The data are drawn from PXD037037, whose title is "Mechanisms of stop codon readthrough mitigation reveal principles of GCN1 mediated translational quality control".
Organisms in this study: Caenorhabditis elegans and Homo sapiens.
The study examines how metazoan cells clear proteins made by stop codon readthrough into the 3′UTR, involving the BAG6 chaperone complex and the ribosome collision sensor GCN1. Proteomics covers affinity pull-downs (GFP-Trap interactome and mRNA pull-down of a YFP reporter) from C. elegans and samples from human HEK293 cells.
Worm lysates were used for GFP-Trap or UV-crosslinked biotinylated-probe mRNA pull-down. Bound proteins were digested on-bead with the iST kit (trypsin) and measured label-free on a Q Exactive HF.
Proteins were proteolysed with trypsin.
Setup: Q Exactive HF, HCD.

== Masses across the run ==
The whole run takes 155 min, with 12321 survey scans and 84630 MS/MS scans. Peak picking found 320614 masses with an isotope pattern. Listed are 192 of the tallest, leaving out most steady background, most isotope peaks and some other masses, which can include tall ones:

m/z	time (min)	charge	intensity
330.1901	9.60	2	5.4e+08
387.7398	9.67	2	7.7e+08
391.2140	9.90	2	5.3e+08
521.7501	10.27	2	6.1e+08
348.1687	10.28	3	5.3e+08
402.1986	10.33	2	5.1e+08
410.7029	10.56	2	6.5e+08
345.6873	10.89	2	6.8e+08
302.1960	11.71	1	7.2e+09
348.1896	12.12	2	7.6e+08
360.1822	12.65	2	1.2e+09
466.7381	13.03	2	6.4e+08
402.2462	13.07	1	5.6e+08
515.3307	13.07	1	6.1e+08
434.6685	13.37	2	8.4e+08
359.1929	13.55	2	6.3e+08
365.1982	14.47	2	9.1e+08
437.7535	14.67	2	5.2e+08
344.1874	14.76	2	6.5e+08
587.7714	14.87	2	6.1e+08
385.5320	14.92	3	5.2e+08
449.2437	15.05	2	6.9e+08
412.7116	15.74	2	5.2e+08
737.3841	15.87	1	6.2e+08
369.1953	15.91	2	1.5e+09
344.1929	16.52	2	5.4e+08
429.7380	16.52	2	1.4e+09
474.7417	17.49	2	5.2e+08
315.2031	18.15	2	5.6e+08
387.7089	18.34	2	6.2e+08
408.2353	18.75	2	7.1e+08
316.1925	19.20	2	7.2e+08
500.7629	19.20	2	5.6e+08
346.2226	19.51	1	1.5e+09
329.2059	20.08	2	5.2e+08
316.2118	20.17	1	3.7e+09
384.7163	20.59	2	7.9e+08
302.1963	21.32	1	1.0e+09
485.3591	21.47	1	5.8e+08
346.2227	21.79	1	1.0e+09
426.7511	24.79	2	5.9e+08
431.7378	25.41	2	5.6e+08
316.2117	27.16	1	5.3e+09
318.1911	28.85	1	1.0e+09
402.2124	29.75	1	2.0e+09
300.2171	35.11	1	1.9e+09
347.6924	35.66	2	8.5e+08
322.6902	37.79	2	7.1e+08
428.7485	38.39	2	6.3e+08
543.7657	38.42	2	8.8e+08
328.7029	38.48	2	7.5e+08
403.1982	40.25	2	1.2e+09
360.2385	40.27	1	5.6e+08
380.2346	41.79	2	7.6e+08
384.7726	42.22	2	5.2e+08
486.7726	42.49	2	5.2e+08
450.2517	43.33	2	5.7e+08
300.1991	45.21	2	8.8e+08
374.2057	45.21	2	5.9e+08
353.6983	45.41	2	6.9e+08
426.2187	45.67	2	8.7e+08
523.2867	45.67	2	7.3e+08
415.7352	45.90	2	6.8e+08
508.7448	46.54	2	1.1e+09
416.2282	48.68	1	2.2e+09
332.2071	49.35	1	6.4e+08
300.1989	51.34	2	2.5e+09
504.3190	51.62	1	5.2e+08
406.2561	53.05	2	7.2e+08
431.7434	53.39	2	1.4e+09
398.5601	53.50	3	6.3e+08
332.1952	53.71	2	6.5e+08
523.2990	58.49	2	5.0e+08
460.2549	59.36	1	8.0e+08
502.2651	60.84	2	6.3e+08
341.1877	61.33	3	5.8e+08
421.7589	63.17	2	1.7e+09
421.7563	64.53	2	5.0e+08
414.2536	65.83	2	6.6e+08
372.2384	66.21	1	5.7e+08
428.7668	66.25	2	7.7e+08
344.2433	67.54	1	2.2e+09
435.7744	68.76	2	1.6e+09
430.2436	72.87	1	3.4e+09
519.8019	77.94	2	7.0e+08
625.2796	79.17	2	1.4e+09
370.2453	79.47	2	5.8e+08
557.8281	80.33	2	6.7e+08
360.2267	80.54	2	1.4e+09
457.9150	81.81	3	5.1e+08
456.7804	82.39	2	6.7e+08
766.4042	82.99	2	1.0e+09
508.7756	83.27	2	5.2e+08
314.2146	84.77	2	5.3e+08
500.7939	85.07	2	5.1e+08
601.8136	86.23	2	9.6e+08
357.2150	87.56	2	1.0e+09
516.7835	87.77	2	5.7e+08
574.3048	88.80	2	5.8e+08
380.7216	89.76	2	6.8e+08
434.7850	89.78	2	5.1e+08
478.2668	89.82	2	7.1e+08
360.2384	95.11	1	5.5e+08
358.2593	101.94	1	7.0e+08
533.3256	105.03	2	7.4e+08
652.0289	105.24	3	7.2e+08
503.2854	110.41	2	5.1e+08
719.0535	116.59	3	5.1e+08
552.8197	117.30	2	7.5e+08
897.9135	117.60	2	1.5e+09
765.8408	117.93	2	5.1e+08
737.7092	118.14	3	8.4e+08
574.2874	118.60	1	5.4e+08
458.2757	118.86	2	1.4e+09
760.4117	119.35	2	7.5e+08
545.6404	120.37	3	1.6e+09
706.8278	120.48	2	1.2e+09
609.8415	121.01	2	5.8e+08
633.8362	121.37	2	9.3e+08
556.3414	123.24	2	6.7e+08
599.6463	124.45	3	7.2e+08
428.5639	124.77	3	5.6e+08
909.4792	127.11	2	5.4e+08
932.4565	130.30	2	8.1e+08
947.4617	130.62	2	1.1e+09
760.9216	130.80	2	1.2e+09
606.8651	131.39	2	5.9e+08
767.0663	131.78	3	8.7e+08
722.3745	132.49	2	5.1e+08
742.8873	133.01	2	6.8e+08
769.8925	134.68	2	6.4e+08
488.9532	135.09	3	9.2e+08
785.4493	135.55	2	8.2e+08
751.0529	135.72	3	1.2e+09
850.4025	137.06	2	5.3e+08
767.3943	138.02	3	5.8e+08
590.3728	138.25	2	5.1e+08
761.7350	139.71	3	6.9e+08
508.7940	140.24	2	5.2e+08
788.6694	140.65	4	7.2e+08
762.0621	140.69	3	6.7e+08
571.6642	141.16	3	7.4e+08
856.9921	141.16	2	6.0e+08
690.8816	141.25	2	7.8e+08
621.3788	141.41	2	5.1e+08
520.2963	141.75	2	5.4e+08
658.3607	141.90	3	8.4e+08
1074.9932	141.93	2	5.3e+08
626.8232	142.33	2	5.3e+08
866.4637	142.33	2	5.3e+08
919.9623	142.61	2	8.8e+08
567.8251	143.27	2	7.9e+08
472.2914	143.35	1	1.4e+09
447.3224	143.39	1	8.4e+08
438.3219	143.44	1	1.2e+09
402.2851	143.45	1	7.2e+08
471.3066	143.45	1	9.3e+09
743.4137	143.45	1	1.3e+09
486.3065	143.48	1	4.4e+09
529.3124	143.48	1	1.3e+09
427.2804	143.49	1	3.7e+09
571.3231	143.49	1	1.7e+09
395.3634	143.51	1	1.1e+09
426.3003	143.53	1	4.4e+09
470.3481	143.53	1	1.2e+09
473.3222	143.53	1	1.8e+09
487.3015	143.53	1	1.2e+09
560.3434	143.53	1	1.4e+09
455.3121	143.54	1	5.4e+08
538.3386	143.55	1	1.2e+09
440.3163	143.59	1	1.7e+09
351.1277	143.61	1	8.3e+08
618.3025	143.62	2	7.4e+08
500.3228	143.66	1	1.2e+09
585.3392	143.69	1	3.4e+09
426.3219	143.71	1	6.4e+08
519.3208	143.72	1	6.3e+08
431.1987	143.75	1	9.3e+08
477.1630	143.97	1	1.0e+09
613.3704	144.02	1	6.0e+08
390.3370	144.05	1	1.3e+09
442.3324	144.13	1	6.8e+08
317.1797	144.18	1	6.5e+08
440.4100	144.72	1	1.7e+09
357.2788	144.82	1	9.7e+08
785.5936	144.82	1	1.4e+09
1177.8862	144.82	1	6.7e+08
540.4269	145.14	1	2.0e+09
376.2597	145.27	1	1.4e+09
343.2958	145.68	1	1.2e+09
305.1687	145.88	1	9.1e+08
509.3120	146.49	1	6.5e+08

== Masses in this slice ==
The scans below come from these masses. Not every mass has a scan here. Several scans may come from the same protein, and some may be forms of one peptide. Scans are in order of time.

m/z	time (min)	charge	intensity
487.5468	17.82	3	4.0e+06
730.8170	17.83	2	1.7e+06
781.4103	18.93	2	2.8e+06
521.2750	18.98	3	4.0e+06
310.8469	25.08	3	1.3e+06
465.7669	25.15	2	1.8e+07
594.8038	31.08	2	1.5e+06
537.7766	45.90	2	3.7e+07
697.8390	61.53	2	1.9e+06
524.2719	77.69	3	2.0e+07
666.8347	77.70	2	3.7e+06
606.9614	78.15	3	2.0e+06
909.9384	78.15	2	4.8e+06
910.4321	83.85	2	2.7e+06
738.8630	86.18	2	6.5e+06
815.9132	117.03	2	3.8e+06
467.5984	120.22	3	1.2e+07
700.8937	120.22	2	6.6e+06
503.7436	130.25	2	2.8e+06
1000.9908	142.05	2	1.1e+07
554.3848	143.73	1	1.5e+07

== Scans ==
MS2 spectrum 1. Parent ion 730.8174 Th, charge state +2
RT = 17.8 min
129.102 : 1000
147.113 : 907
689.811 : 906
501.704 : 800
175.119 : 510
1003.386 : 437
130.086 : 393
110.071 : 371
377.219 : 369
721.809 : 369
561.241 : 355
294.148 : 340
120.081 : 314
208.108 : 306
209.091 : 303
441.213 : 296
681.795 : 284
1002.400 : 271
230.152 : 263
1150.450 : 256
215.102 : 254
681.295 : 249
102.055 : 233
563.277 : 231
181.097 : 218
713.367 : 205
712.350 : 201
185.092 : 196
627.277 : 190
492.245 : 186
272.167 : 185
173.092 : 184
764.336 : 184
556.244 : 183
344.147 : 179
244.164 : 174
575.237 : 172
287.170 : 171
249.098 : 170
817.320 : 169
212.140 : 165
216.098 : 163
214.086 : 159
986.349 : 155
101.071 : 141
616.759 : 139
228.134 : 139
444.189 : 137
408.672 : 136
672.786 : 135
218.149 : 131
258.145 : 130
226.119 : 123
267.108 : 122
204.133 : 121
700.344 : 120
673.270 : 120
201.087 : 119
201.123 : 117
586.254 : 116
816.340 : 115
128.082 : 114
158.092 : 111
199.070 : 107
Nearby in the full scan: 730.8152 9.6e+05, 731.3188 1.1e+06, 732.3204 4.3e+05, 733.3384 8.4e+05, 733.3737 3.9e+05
Peak identities:
* 147.113 = y1
* 294.148 = y2
* 441.213 = y3
* 556.244 = y4
* 627.277 = y5
* 764.336 = y6
* 226.119 = b2
* 129.102 = y1-18
* 130.086 = y1-17
* 230.152 = y2-64
* 377.219 = y3-64
* 492.245 = y4-64
* 563.277 = y5-64
* 700.344 = y6-64
* 208.108 = b2-18
* 209.091 = b2-17
* 816.340 = b7-18
* 817.320 = b7-17
* 408.672 = b7-18(2+)
* 444.189 = b8-18(2+)
* 1002.400 = b9-18
* 1003.386 = b9-17
* 501.704 = b9-18(2+)
* 1150.450 = b10-17
* 575.237 = b10-18(2+)
* 101.071 = a1
* 721.809 = precursor-18(2+)
* 102.055 = imm E
* 110.071 = imm H
* 120.081 = imm F
First choice: QPENNNHADFM(ox)K
Confidence in the match: near certain
Protein: IgGFc-binding protein-like (CELE_T01D3.6, G5EDT4)

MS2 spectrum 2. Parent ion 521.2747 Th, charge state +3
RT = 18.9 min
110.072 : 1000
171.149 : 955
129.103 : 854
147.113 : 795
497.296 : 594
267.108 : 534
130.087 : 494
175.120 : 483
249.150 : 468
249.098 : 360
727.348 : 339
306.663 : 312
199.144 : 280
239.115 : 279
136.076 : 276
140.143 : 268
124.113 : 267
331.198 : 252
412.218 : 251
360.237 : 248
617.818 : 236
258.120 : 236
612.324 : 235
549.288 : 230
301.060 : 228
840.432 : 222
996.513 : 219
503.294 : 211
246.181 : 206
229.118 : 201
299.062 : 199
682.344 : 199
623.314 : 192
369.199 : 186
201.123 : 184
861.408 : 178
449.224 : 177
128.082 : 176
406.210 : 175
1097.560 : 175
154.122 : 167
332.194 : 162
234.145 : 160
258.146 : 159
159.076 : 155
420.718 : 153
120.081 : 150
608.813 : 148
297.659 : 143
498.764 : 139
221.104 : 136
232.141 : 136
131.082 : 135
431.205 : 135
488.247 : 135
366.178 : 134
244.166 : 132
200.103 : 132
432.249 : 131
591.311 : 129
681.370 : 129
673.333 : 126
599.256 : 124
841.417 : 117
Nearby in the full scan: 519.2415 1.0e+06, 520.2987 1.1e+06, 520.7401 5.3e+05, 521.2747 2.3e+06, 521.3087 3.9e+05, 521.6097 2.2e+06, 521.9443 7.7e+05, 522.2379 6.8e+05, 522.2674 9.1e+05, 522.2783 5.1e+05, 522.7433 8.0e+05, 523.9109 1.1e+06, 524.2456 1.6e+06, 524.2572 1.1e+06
Peak identities:
* 147.113 = y1
* 360.237 = y3
* 497.296 = y4
* 249.150 = y4(2+)
* 612.324 = y5
* 306.663 = y5(2+)
* 727.348 = y6
* 840.432 = y7
* 420.718 = y7(2+)
* 996.513 = y9
* 498.764 = y9(2+)
* 1097.560 = y10
* 549.288 = y10(2+)
* 617.818 = y11(2+)
* 682.344 = y12(2+)
* 199.144 = b2
* 623.314 = b6
* 129.103 = y1-18
* 130.087 = y1-17
* 297.659 = y5-18(2+)
* 608.813 = y11-18(2+)
* 673.333 = y12-18(2+)
* 171.149 = a2
* 131.082 = int TG-28
* 159.076 = int TG
* 201.123 = int VE-28
* 221.104 = int HT-18
* 229.118 = int VE
* 239.115 = int HT
* 249.098 = int EH-18
* 258.146 = int TGV
* 267.108 = int EH
* 366.178 = int VEH
* 110.072 = imm H
First choice: VVEHTGVIDDHGRK
Confidence in the match: near certain
Protein: Disks large homolog 1 (dlg-1, G5ECY0)

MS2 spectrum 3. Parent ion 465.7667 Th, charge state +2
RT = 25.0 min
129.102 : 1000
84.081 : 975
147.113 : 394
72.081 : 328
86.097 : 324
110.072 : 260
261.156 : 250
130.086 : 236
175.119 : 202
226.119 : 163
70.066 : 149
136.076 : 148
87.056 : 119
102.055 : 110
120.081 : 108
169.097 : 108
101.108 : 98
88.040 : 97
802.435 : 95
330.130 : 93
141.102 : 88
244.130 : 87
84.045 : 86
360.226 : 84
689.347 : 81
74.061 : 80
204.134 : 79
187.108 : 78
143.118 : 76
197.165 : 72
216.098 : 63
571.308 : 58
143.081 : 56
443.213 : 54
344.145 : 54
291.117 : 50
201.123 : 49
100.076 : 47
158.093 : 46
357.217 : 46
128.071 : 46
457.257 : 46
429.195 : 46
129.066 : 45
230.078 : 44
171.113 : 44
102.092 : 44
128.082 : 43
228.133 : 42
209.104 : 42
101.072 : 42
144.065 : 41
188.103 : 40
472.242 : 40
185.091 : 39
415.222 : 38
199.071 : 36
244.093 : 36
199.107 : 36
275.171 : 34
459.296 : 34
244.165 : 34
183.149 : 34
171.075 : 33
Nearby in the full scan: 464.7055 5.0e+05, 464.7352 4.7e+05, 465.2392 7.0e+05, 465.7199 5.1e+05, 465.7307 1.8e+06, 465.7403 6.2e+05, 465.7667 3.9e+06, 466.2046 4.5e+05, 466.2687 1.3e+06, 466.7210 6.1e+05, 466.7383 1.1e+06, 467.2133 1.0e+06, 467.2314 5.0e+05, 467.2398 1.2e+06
Peak identities:
* 147.113 = y1
* 261.156 = y2
* 360.226 = y3
* 459.296 = y4
* 689.347 = y6
* 802.435 = y7
* 357.217 = b3
* 472.242 = b4
* 571.308 = b5
* 129.102 = y1-18
* 130.086 = y1-17
* 244.130 = y2-17
* 101.108 = a1
* 457.257 = precursor-17(2+)
* 330.130 = int DDV
* 344.145 = int LDD
* 443.213 = int LDDV
* 72.081 = imm V
* 84.081 = imm K-17
* 86.097 = imm L/I
* 87.056 = imm N
* 88.040 = imm D
First choice: KLDDVVNK
Confidence in the match: near certain
Protein: IgGFc-binding protein-like (CELE_T01D3.6, G5EDT4)

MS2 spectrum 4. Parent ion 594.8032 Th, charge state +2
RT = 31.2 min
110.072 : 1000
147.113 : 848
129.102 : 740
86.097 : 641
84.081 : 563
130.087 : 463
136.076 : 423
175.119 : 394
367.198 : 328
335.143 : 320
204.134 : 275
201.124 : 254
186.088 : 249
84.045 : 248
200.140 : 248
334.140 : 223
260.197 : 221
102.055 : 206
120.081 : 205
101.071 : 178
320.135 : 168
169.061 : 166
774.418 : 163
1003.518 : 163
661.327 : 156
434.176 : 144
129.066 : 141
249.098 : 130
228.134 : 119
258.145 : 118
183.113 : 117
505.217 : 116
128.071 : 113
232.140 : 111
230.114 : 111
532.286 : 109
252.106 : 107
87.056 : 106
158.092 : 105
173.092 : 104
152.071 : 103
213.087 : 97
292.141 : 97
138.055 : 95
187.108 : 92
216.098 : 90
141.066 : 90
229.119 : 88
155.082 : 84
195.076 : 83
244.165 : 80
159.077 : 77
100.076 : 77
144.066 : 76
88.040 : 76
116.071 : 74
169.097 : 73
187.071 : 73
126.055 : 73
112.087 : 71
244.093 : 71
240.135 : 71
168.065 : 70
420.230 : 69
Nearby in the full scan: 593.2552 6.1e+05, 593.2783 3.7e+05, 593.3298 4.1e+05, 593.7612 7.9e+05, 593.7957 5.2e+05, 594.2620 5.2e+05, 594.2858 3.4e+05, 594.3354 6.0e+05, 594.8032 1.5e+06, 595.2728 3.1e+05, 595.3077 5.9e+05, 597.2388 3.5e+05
Peak identities:
* 175.119 = y1
* 232.140 = y2
* 532.286 = y5
* 661.327 = y6
* 774.418 = y7
* 1003.518 = y9
* 186.088 = b2
* 169.061 = b2-17
* 158.092 = a2
* 84.045 = imm E-18
* 86.097 = imm L/I
* 101.071 = imm Q
* 102.055 = imm E
* 112.087 = imm R-17
First choice: GQTQLEQATGR
Confidence in the match: near certain
Protein: Small ribosomal subunit protein mS35 mitochondrial conserved domain-containing protein (mrps-35, Q9NEI6)

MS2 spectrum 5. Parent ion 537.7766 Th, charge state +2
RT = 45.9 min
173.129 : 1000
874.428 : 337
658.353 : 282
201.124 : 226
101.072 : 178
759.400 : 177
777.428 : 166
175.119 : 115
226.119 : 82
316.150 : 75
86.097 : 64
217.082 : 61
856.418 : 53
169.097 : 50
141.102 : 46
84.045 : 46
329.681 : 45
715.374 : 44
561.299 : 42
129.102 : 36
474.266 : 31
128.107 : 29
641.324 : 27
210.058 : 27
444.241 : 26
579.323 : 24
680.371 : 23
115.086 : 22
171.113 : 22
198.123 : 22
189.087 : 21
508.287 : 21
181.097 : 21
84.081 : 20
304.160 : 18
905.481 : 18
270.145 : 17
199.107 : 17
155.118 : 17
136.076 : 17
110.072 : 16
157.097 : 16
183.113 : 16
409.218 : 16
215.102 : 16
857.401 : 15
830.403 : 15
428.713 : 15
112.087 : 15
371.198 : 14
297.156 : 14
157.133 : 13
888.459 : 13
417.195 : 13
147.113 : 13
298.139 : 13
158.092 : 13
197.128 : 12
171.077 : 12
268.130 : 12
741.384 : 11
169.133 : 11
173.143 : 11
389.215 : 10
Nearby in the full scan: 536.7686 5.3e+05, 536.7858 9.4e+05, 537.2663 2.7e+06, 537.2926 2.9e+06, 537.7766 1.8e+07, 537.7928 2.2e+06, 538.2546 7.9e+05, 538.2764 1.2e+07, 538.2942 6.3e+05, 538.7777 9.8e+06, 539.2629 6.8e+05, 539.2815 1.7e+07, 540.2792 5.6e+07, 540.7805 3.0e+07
Peak identities:
* 175.119 = y1
* 304.160 = y2
* 474.266 = y4
* 561.299 = y5
* 658.353 = y6
* 329.681 = y6(2+)
* 759.400 = y7
* 874.428 = y8
* 201.124 = b2
* 316.150 = b3
* 417.195 = b4
* 158.092 = y1-17
* 641.324 = y6-17
* 741.384 = y7-18
* 371.198 = y7-18(2+)
* 856.418 = y8-18
* 857.401 = y8-17
* 428.713 = y8-18(2+)
* 183.113 = b2-18
* 298.139 = b3-18
* 173.129 = a2
* 171.113 = int GL
* 181.097 = int TP-18
* 189.087 = int DT-28
* 199.107 = int TP
* 215.102 = int VD
* 217.082 = int DT
* 84.045 = imm E-18
* 86.097 = imm L/I
* 112.087 = imm R-17
First choice: TVDTPSGLER
Confidence in the match: near certain
Protein: Disks large homolog 1 (dlg-1, G5ECY0)

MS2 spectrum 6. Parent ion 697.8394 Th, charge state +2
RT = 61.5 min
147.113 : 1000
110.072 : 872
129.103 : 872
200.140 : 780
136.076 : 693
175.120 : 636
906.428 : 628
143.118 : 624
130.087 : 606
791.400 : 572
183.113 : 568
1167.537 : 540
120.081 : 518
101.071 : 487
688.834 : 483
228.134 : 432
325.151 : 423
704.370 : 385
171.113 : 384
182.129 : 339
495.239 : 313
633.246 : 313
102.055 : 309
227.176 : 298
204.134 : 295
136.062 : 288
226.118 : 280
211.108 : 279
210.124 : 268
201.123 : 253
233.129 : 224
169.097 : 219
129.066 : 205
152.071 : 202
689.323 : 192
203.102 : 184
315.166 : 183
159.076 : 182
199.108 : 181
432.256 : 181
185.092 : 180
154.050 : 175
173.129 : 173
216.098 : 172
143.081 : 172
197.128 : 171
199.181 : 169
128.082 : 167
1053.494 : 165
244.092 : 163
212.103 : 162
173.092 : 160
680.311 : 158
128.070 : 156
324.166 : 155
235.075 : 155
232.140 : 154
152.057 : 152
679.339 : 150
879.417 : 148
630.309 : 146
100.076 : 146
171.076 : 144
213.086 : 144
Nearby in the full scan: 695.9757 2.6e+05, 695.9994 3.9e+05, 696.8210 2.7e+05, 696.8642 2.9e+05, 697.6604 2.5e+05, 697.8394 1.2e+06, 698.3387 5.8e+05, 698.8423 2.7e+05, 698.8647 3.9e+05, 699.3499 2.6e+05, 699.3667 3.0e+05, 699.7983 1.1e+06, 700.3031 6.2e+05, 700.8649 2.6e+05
Peak identities:
* 175.120 = y1
* 232.140 = y2
* 432.256 = y4
* 704.370 = y7
* 791.400 = y8
* 906.428 = y9
* 1053.494 = y10
* 1167.537 = y11
* 228.134 = b2
* 210.124 = b2-18
* 211.108 = b2-17
* 324.166 = b3-18
* 325.151 = b3-17
* 101.071 = a1
* 200.140 = a2
* 688.834 = precursor-18(2+)
* 689.323 = precursor-17(2+)
* 120.081 = imm F
First choice: QVNFN(deam)SGSQSLGR
Confidence in the match: near certain
Protein: Disks large homolog 1 (dlg-1, G5ECY0)

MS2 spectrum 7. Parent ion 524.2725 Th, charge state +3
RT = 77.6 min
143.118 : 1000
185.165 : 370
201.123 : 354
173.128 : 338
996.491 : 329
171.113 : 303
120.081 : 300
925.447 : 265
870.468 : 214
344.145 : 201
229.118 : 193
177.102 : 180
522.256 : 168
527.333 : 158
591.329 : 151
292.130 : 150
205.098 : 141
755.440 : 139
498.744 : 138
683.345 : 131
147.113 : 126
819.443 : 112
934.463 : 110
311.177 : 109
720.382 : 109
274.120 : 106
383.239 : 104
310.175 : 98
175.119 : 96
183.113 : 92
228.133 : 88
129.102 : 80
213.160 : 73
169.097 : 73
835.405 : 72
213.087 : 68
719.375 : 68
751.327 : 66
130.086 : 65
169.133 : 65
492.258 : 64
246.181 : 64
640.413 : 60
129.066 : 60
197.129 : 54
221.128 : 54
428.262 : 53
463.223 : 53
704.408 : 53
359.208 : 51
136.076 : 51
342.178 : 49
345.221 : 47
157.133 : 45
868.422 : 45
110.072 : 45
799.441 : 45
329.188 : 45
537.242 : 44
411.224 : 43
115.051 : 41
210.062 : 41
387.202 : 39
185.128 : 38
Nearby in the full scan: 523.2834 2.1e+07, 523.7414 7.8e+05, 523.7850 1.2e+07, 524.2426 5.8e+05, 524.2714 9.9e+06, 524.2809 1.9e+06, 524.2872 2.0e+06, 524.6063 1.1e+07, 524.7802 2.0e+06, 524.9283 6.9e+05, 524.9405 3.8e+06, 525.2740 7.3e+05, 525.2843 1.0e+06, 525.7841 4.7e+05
Peak identities:
* 147.113 = y1
* 246.181 = y2
* 383.239 = y3
* 683.345 = y6
* 342.178 = y6(2+)
* 868.422 = y8
* 925.447 = y9
* 463.223 = y9(2+)
* 996.491 = y10
* 498.744 = y10(2+)
* 171.113 = b2
* 228.133 = b3
* 129.102 = y1-18
* 130.086 = y1-17
* 143.118 = a2
* 274.120 = int GFS-18
* 292.130 = int GFS
* 110.072 = imm H
* 120.081 = imm F
First choice: GLGFSIAGGQGNEHVK
Confidence in the match: near certain
Protein: Disks large homolog 1 (dlg-1, G5ECY0)

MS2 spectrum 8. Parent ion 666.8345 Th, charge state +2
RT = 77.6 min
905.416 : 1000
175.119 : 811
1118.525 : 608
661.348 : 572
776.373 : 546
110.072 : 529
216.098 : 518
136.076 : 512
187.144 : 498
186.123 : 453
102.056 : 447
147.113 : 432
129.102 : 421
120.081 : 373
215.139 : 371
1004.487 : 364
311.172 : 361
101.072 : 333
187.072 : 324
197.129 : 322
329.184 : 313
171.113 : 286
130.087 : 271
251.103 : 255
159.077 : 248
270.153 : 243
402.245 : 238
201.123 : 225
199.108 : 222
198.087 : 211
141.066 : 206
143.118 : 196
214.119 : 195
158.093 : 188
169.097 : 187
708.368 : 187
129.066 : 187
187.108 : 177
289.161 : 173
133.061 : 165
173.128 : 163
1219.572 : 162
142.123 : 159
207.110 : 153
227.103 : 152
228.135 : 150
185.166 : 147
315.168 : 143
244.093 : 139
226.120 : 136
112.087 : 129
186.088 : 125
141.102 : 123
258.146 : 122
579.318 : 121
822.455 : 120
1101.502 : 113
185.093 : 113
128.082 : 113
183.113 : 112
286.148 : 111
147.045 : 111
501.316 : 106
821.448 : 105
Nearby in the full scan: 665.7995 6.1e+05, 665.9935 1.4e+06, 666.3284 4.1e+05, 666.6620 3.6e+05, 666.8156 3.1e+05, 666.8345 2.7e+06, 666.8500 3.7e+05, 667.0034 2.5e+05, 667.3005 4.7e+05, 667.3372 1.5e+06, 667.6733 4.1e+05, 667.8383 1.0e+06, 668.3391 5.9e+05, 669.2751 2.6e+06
Peak identities:
* 175.119 = y1
* 289.161 = y2
* 402.245 = y3
* 501.316 = y4
* 661.348 = y5
* 776.373 = y6
* 905.416 = y7
* 1004.487 = y8
* 1118.525 = y9
* 1219.572 = y10
* 215.139 = b2
* 329.184 = b3
* 158.093 = y1-17
* 1101.502 = y9-17
* 197.129 = b2-18
* 311.172 = b3-18
* 187.144 = a2
* 315.168 = int TNV
* 102.056 = imm E
* 112.087 = imm R-17
First choice: ITNVEDC(cam)VLNR
Confidence in the match: near certain
Protein: Nucleolar GTP-binding protein 1 (nog-1, O44411)

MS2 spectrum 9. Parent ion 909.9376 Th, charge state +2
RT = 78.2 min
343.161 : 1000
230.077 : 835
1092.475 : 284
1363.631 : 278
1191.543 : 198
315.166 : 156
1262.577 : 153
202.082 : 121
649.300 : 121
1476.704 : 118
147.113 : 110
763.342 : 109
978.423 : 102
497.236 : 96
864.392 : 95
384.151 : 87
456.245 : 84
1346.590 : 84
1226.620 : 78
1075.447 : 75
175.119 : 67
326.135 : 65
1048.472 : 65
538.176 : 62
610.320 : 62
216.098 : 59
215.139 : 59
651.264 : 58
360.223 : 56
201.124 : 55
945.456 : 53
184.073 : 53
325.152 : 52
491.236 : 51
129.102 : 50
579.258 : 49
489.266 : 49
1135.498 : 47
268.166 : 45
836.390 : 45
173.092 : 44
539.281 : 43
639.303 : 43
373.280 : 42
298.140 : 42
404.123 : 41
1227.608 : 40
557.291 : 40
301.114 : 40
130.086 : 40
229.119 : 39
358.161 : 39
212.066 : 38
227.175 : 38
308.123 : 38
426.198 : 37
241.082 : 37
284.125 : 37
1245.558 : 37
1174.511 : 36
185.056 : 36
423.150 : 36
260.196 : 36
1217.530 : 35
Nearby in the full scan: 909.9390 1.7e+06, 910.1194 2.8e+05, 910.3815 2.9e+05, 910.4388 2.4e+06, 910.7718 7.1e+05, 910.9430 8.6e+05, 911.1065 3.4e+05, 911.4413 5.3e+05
Peak identities:
* 147.113 = y1
* 360.223 = y3
* 489.266 = y4
* 649.300 = y5
* 763.342 = y6
* 864.392 = y7
* 978.423 = y8
* 1092.475 = y9
* 1191.543 = y10
* 1262.577 = y11
* 1363.631 = y12
* 1476.704 = y13
* 230.077 = b2
* 343.161 = b3
* 456.245 = b4
* 557.291 = b5
* 129.102 = y1-18
* 130.086 = y1-17
* 1075.447 = y9-17
* 1174.511 = y10-17
* 1245.558 = y11-17
* 1346.590 = y12-17
* 212.066 = b2-18
* 325.152 = b3-18
* 326.135 = b3-17
* 539.281 = b5-18
* 610.320 = b6-18
* 202.082 = a2
* 315.166 = a3
* 173.092 = int TA
* 201.124 = int DI-28
* 215.139 = int IT
* 227.175 = int II
* 229.119 = int DI
* 404.123 = int NC(cam)E
First choice: NDIITAVNNTNC(cam)ENVK
Confidence in the match: near certain
Protein: Disks large homolog 1 (dlg-1, G5ECY0)
Likely also present: TNHIGHTGYVNTVTVSPDGSLC(cam)ASGGK/3 at m/z 910.44, with b2 216.098, y6 579.258, y9 836.390, y11 1048.472, y12 1135.498

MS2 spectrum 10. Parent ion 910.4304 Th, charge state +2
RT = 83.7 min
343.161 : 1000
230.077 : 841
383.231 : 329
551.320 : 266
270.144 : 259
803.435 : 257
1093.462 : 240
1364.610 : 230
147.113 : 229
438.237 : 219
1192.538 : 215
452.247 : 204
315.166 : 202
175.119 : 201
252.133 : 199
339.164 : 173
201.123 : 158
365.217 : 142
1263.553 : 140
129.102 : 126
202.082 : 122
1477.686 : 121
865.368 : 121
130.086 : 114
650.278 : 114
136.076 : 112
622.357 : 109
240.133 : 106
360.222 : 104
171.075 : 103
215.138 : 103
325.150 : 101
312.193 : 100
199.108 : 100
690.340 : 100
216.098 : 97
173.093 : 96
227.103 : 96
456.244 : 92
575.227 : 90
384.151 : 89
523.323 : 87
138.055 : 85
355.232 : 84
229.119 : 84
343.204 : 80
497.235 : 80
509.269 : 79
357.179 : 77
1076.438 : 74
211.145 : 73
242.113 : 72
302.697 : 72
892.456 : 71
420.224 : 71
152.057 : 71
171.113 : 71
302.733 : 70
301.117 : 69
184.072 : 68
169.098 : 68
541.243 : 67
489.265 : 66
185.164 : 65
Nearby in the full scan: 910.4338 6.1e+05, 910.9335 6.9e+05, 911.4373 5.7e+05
Compared with scan 9, this peptide measures about 0.99 Da heavier. Recurring here: scan 9's b2, b3, b4, y1, y3 and y4. Shifted by that mass: that scan's y7 to 865.368, y9 to 1093.462, y10 to 1192.538, y11 to 1263.553, y12 to 1364.610.
Peak identities:
* 147.113 = y1
* 360.222 = y3
* 489.265 = y4
* 865.368 = y7
* 1093.462 = y9
* 1192.538 = y10
* 1263.553 = y11
* 1364.610 = y12
* 1477.686 = y13
* 230.077 = b2
* 343.161 = b3
* 456.244 = b4
* 129.102 = y1-18
* 130.086 = y1-17
* 1076.438 = y9-17
* 325.150 = b3-18
* 438.237 = b4-18
* 202.082 = a2
* 315.166 = a3
* 171.113 = int AV
* 173.093 = int TA
* 201.123 = int DI-28
* 215.138 = int IT
* 216.098 = int NT
* 229.119 = int DI
First choice: NDIITAVNNTN(deam)C(cam)ENVK
Confidence in the match: toss-up
Competing matches: NDIITAVNNTNC(cam)EN(deam)VK [long shot]
Protein: Disks large homolog 1 (dlg-1, G5ECY0), if the peptide is right

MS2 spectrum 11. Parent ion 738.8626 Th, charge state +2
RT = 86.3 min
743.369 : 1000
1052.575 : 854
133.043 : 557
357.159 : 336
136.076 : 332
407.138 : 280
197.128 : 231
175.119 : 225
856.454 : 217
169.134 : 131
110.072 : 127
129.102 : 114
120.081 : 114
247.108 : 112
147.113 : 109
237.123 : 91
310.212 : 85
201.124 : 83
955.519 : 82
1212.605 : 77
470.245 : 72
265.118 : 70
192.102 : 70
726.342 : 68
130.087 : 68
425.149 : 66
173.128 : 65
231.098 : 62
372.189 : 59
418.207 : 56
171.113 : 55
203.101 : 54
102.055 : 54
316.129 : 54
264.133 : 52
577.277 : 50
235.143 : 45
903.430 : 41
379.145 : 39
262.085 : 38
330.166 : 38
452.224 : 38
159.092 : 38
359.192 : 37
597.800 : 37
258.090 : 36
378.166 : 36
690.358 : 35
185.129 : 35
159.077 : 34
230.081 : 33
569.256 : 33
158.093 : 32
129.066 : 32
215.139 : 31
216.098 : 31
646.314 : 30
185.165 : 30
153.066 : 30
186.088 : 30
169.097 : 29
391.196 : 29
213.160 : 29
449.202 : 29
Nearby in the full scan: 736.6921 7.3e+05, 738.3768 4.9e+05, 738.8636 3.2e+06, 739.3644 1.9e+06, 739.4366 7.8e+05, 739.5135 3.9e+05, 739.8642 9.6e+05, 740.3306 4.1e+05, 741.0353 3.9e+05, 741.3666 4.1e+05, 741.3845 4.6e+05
Peak identities:
* 175.119 = y1
* 418.207 = y3
* 646.314 = y5
* 743.369 = y6
* 372.189 = y6(2+)
* 856.454 = y7
* 955.519 = y8
* 1052.575 = y9
* 1212.605 = y10
* 265.118 = b2
* 425.149 = b3
* 158.093 = y1-17
* 726.342 = y6-17
* 597.800 = y10-18(2+)
* 247.108 = b2-18
* 407.138 = b3-18
* 237.123 = a2
* 169.134 = int PV-28
* 185.165 = int VI-28
* 197.128 = int PV
* 213.160 = int VI
* 258.090 = int C(cam)P
* 262.085 = int TC(cam)
* 310.212 = int PVI
* 357.159 = int C(cam)PV
* 470.245 = int C(cam)PVI
* 569.256 = int PVENE
* 102.055 = imm E
* 133.043 = imm C(cam)
* 136.076 = imm Y
First choice: YTC(cam)PVIPVENER
Confidence in the match: near certain
Protein: IgGFc-binding protein-like (CELE_T01D3.6, G5EDT4)

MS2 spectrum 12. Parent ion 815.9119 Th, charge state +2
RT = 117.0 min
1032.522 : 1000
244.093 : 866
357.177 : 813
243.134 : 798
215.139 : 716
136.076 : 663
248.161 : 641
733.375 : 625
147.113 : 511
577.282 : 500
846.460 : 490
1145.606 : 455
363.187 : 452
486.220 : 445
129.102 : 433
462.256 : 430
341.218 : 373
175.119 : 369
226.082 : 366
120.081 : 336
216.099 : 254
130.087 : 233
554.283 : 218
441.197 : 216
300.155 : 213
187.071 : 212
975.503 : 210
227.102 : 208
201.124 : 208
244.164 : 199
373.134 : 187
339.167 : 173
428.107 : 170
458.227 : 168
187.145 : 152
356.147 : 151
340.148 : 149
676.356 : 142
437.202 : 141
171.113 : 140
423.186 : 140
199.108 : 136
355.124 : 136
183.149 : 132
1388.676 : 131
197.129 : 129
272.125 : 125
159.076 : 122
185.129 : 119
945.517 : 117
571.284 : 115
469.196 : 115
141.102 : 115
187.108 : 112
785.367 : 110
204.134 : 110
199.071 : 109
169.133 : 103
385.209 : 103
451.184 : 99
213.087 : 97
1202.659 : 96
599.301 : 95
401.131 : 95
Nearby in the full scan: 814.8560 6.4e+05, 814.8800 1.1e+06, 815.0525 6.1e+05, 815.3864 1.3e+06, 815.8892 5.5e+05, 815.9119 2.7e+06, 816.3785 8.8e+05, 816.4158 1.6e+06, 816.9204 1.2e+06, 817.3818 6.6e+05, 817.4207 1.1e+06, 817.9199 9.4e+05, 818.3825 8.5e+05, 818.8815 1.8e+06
Peak identities:
* 147.113 = y1
* 248.161 = y2
* 363.187 = y3
* 462.256 = y4
* 577.282 = y5
* 676.356 = y6
* 733.375 = y7
* 846.460 = y8
* 975.503 = y9
* 1032.522 = y10
* 1145.606 = y11
* 243.134 = b2
* 357.177 = b3
* 486.220 = b4
* 599.301 = b5
* 785.367 = b7
* 129.102 = y1-18
* 130.087 = y1-17
* 339.167 = b3-18
* 340.148 = b3-17
* 469.196 = b4-17
* 215.139 = a2
* 458.227 = a4
* 159.076 = int GE-28
* 171.113 = int LG
* 187.071 = int GE
* 216.099 = int EN-28
* 226.082 = int EN-18
* 244.093 = int EN
* 272.125 = int GVD
* 300.155 = int ELG
* 355.124 = int ENE-18
* 373.134 = int ENE
* 385.209 = int LGVD
First choice: LENELGELGVDVDTK
Confidence in the match: near certain
Protein: Nucleolar GTP-binding protein 1 (nog-1, O44411)

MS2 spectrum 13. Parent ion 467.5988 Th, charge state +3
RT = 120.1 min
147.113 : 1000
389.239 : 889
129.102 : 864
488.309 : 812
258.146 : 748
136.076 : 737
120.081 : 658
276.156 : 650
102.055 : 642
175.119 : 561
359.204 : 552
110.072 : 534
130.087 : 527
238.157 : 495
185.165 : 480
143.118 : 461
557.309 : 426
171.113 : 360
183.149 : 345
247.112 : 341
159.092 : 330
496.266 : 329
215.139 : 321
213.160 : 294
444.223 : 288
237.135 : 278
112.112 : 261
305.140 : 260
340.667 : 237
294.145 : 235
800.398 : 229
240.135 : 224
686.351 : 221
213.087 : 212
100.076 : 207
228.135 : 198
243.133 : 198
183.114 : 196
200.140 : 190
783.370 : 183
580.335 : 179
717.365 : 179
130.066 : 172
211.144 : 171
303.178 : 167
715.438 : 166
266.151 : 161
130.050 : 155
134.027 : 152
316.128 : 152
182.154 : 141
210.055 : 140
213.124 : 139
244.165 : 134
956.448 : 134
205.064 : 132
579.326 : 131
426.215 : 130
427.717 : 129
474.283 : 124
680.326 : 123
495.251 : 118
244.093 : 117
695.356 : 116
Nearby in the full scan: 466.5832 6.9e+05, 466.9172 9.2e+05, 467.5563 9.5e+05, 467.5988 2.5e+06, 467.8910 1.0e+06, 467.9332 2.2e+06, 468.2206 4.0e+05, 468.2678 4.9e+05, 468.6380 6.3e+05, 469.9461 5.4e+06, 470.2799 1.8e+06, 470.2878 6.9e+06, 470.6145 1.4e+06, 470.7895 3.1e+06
Peak identities:
* 147.113 = y1
* 276.156 = y2
* 389.239 = y3
* 488.309 = y4
* 715.438 = y6
* 444.223 = b3
* 557.309 = b4
* 686.351 = b5
* 800.398 = b6
* 129.102 = y1-18
* 130.087 = y1-17
* 258.146 = y2-18
* 130.066 = y2-17(2+)
* 426.215 = b3-18
* 783.370 = b6-17
* 102.055 = imm E
* 159.092 = imm W
First choice: KWELENIVLEK
Confidence in the match: near certain
Protein: Disks large homolog 1 (dlg-1, G5ECY0)

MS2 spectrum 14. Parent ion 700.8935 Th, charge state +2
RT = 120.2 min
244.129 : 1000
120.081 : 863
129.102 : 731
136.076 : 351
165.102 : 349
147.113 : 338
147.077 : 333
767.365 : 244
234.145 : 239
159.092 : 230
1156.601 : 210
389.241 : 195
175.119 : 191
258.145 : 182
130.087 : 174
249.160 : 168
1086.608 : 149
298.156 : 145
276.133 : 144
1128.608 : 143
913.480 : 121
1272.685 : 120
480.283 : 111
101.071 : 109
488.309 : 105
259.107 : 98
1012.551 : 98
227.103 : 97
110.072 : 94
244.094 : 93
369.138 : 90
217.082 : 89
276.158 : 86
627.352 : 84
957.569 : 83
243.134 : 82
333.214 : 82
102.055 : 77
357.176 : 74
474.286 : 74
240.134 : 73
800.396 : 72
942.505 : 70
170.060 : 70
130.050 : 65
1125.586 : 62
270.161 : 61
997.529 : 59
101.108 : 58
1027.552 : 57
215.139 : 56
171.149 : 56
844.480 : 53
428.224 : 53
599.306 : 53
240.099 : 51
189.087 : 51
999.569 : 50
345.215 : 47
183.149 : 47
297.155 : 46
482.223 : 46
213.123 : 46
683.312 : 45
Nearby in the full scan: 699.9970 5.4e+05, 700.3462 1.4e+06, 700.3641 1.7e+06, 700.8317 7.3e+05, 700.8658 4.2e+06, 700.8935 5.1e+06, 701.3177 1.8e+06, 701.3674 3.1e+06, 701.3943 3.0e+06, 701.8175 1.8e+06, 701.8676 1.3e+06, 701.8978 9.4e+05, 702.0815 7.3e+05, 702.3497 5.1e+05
The same neutral mass as scan 13, at another charge and at about the same time. Recurring here: that scan's b6, y1, y2, y3 and y4.
Peak identities:
* 147.113 = y1
* 276.158 = y2
* 389.241 = y3
* 488.309 = y4
* 844.480 = y7
* 957.569 = y8
* 1086.608 = y9
* 1272.685 = y10
* 800.396 = b6
* 913.480 = b7
* 1012.551 = b8
* 129.102 = y1-18
* 130.087 = y1-17
* 258.145 = y2-18
* 298.156 = b2-17
* 101.108 = a1
* 357.176 = int LEN
* 102.055 = imm E
* 159.092 = imm W
First choice: KWELENIVLEK
Confidence in the match: near certain
Protein: Disks large homolog 1 (dlg-1, G5ECY0)

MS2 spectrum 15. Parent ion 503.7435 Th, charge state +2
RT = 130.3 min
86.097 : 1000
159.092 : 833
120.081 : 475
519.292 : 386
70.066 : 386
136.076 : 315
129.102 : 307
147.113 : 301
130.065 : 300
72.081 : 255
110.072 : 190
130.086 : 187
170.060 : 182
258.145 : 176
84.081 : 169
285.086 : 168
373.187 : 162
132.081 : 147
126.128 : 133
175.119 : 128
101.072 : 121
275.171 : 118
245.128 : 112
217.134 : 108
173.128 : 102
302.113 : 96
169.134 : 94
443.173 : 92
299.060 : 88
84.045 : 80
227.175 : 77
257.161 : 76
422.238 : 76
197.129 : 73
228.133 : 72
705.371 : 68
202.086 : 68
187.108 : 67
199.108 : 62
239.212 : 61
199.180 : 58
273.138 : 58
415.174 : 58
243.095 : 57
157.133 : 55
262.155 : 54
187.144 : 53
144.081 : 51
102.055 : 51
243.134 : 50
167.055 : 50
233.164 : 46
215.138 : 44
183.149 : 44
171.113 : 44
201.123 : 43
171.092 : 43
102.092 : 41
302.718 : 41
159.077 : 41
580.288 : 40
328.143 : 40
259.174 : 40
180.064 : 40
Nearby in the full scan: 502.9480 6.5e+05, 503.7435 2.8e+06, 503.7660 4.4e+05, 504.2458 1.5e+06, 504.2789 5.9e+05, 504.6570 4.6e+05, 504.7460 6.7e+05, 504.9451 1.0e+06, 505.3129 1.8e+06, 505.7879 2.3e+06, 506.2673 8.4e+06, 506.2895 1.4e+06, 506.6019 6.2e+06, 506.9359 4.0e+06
Peak identities:
* 147.113 = y1
* 275.171 = y2
* 422.238 = y3
* 519.292 = y4
* 705.371 = y5
* 302.113 = b2
* 129.102 = y1-18
* 130.086 = y1-17
* 257.161 = y2-18
* 258.145 = y2-17
* 373.187 = int PFQ
* 70.066 = imm P
* 84.045 = imm Q-17
* 84.081 = imm K-17
* 101.072 = imm Q
* 120.081 = imm F
* 159.092 = imm W
First choice: WDWPFQK
Confidence in the match: near certain
Protein: SHSP domain-containing protein (hsp-12.3, Q20164)

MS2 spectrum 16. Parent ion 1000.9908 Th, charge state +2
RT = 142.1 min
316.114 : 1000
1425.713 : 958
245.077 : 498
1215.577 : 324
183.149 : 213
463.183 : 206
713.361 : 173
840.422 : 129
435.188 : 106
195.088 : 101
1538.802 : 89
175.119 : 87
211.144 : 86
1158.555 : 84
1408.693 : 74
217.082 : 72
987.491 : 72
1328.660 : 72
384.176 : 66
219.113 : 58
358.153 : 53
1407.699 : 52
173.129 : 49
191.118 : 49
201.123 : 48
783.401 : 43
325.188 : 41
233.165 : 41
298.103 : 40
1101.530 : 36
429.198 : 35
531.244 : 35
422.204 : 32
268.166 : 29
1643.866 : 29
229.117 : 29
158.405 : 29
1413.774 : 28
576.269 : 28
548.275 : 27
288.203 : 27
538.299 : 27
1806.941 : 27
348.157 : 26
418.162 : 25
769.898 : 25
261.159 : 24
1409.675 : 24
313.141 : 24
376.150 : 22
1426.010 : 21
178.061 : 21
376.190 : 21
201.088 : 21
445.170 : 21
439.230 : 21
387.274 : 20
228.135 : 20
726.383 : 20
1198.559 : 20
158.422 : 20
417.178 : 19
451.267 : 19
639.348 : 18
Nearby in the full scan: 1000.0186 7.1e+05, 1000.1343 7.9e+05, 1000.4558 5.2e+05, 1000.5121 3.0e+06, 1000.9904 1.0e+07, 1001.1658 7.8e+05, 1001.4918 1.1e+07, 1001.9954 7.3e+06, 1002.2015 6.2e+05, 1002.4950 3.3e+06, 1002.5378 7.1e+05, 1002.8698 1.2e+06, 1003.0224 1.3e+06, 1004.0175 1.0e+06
Peak identities:
* 175.119 = y1
* 288.203 = y2
* 451.267 = y3
* 538.299 = y4
* 639.348 = y5
* 726.383 = y6
* 783.401 = y7
* 840.422 = y8
* 987.491 = y9
* 1101.530 = y10
* 1158.555 = y11
* 1215.577 = y12
* 1328.660 = y13
* 1425.713 = y14
* 713.361 = y14(2+)
* 1538.802 = y15
* 769.898 = y15(2+)
* 245.077 = b2
* 316.114 = b3
* 463.183 = b4
* 576.269 = b5
* 1198.559 = y12-17
* 1407.699 = y14-18
* 1408.693 = y14-17
* 298.103 = b3-18
* 445.170 = b4-18
* 217.082 = a2
* 435.188 = a4
* 548.275 = a5
* 183.149 = int LP-28
* 191.118 = int AF-28
* 201.088 = int EA
* 211.144 = int LP
* 219.113 = int AF
* 228.135 = int IGG
* 233.165 = int FL-28
* 261.159 = int FL
* 268.166 = int PIG
* 325.188 = int PIGG
* 348.157 = int EAF
* 439.230 = int PIGGN
First choice: DEAFLPIGGNFGGSTSYLR
Confidence in the match: near certain
Protein: Disks large homolog 1 (dlg-1, G5ECY0)

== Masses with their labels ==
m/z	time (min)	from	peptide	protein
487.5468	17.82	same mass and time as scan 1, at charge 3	QPENNNHADFM(ox)K	IgGFc-binding protein-like (G5EDT4)
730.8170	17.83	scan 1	QPENNNHADFM(ox)K	IgGFc-binding protein-like (G5EDT4)
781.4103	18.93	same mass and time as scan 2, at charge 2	VVEHTGVIDDHGRK	dlg-1
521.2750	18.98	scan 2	VVEHTGVIDDHGRK	dlg-1
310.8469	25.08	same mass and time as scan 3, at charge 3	KLDDVVNK	IgGFc-binding protein-like (G5EDT4)
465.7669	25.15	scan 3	KLDDVVNK	IgGFc-binding protein-like (G5EDT4)
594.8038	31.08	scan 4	GQTQLEQATGR	mrps-35
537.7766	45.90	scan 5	TVDTPSGLER	dlg-1
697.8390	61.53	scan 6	QVNFN(deam)SGSQSLGR	dlg-1
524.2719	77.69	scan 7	GLGFSIAGGQGNEHVK	dlg-1
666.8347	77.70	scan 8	ITNVEDC(cam)VLNR	nog-1
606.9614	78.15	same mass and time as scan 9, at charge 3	NDIITAVNNTNC(cam)ENVK	dlg-1
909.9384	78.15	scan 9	NDIITAVNNTNC(cam)ENVK	dlg-1
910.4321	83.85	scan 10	NDIITAVNNTN(deam)C(cam)ENVK (uncertain)	dlg-1, if the peptide is right
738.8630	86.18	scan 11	YTC(cam)PVIPVENER	IgGFc-binding protein-like (G5EDT4)
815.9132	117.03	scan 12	LENELGELGVDVDTK	nog-1
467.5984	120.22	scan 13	KWELENIVLEK	dlg-1
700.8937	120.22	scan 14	KWELENIVLEK	dlg-1
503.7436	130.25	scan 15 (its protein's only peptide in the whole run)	WDWPFQK	hsp-12.3 (rests on one peptide)
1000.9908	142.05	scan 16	DEAFLPIGGNFGGSTSYLR	dlg-1
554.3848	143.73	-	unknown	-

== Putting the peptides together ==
- Scans 1, 3 and 11: 3 peptides of IgGFc-binding protein-like (CELE_T01D3.6, G5EDT4). These scans cover residues 342-349, 361-372 and 888-899 of its 927 residues.
- Scans 2, 5, 6, 7, 9, 13, 14 and 16: 7 peptides of Disks large homolog 1 (dlg-1, G5ECY0). These scans cover residues 173-182, 184-207, 251-266, 290-308, 370-385 and 696-708 of its 967 residues. Scan 10 may belong here too.
- Scans 8 and 12: 2 peptides of Nucleolar GTP-binding protein 1 (nog-1, O44411). These scans cover residues 354-364 and 574-588 of its 681 residues.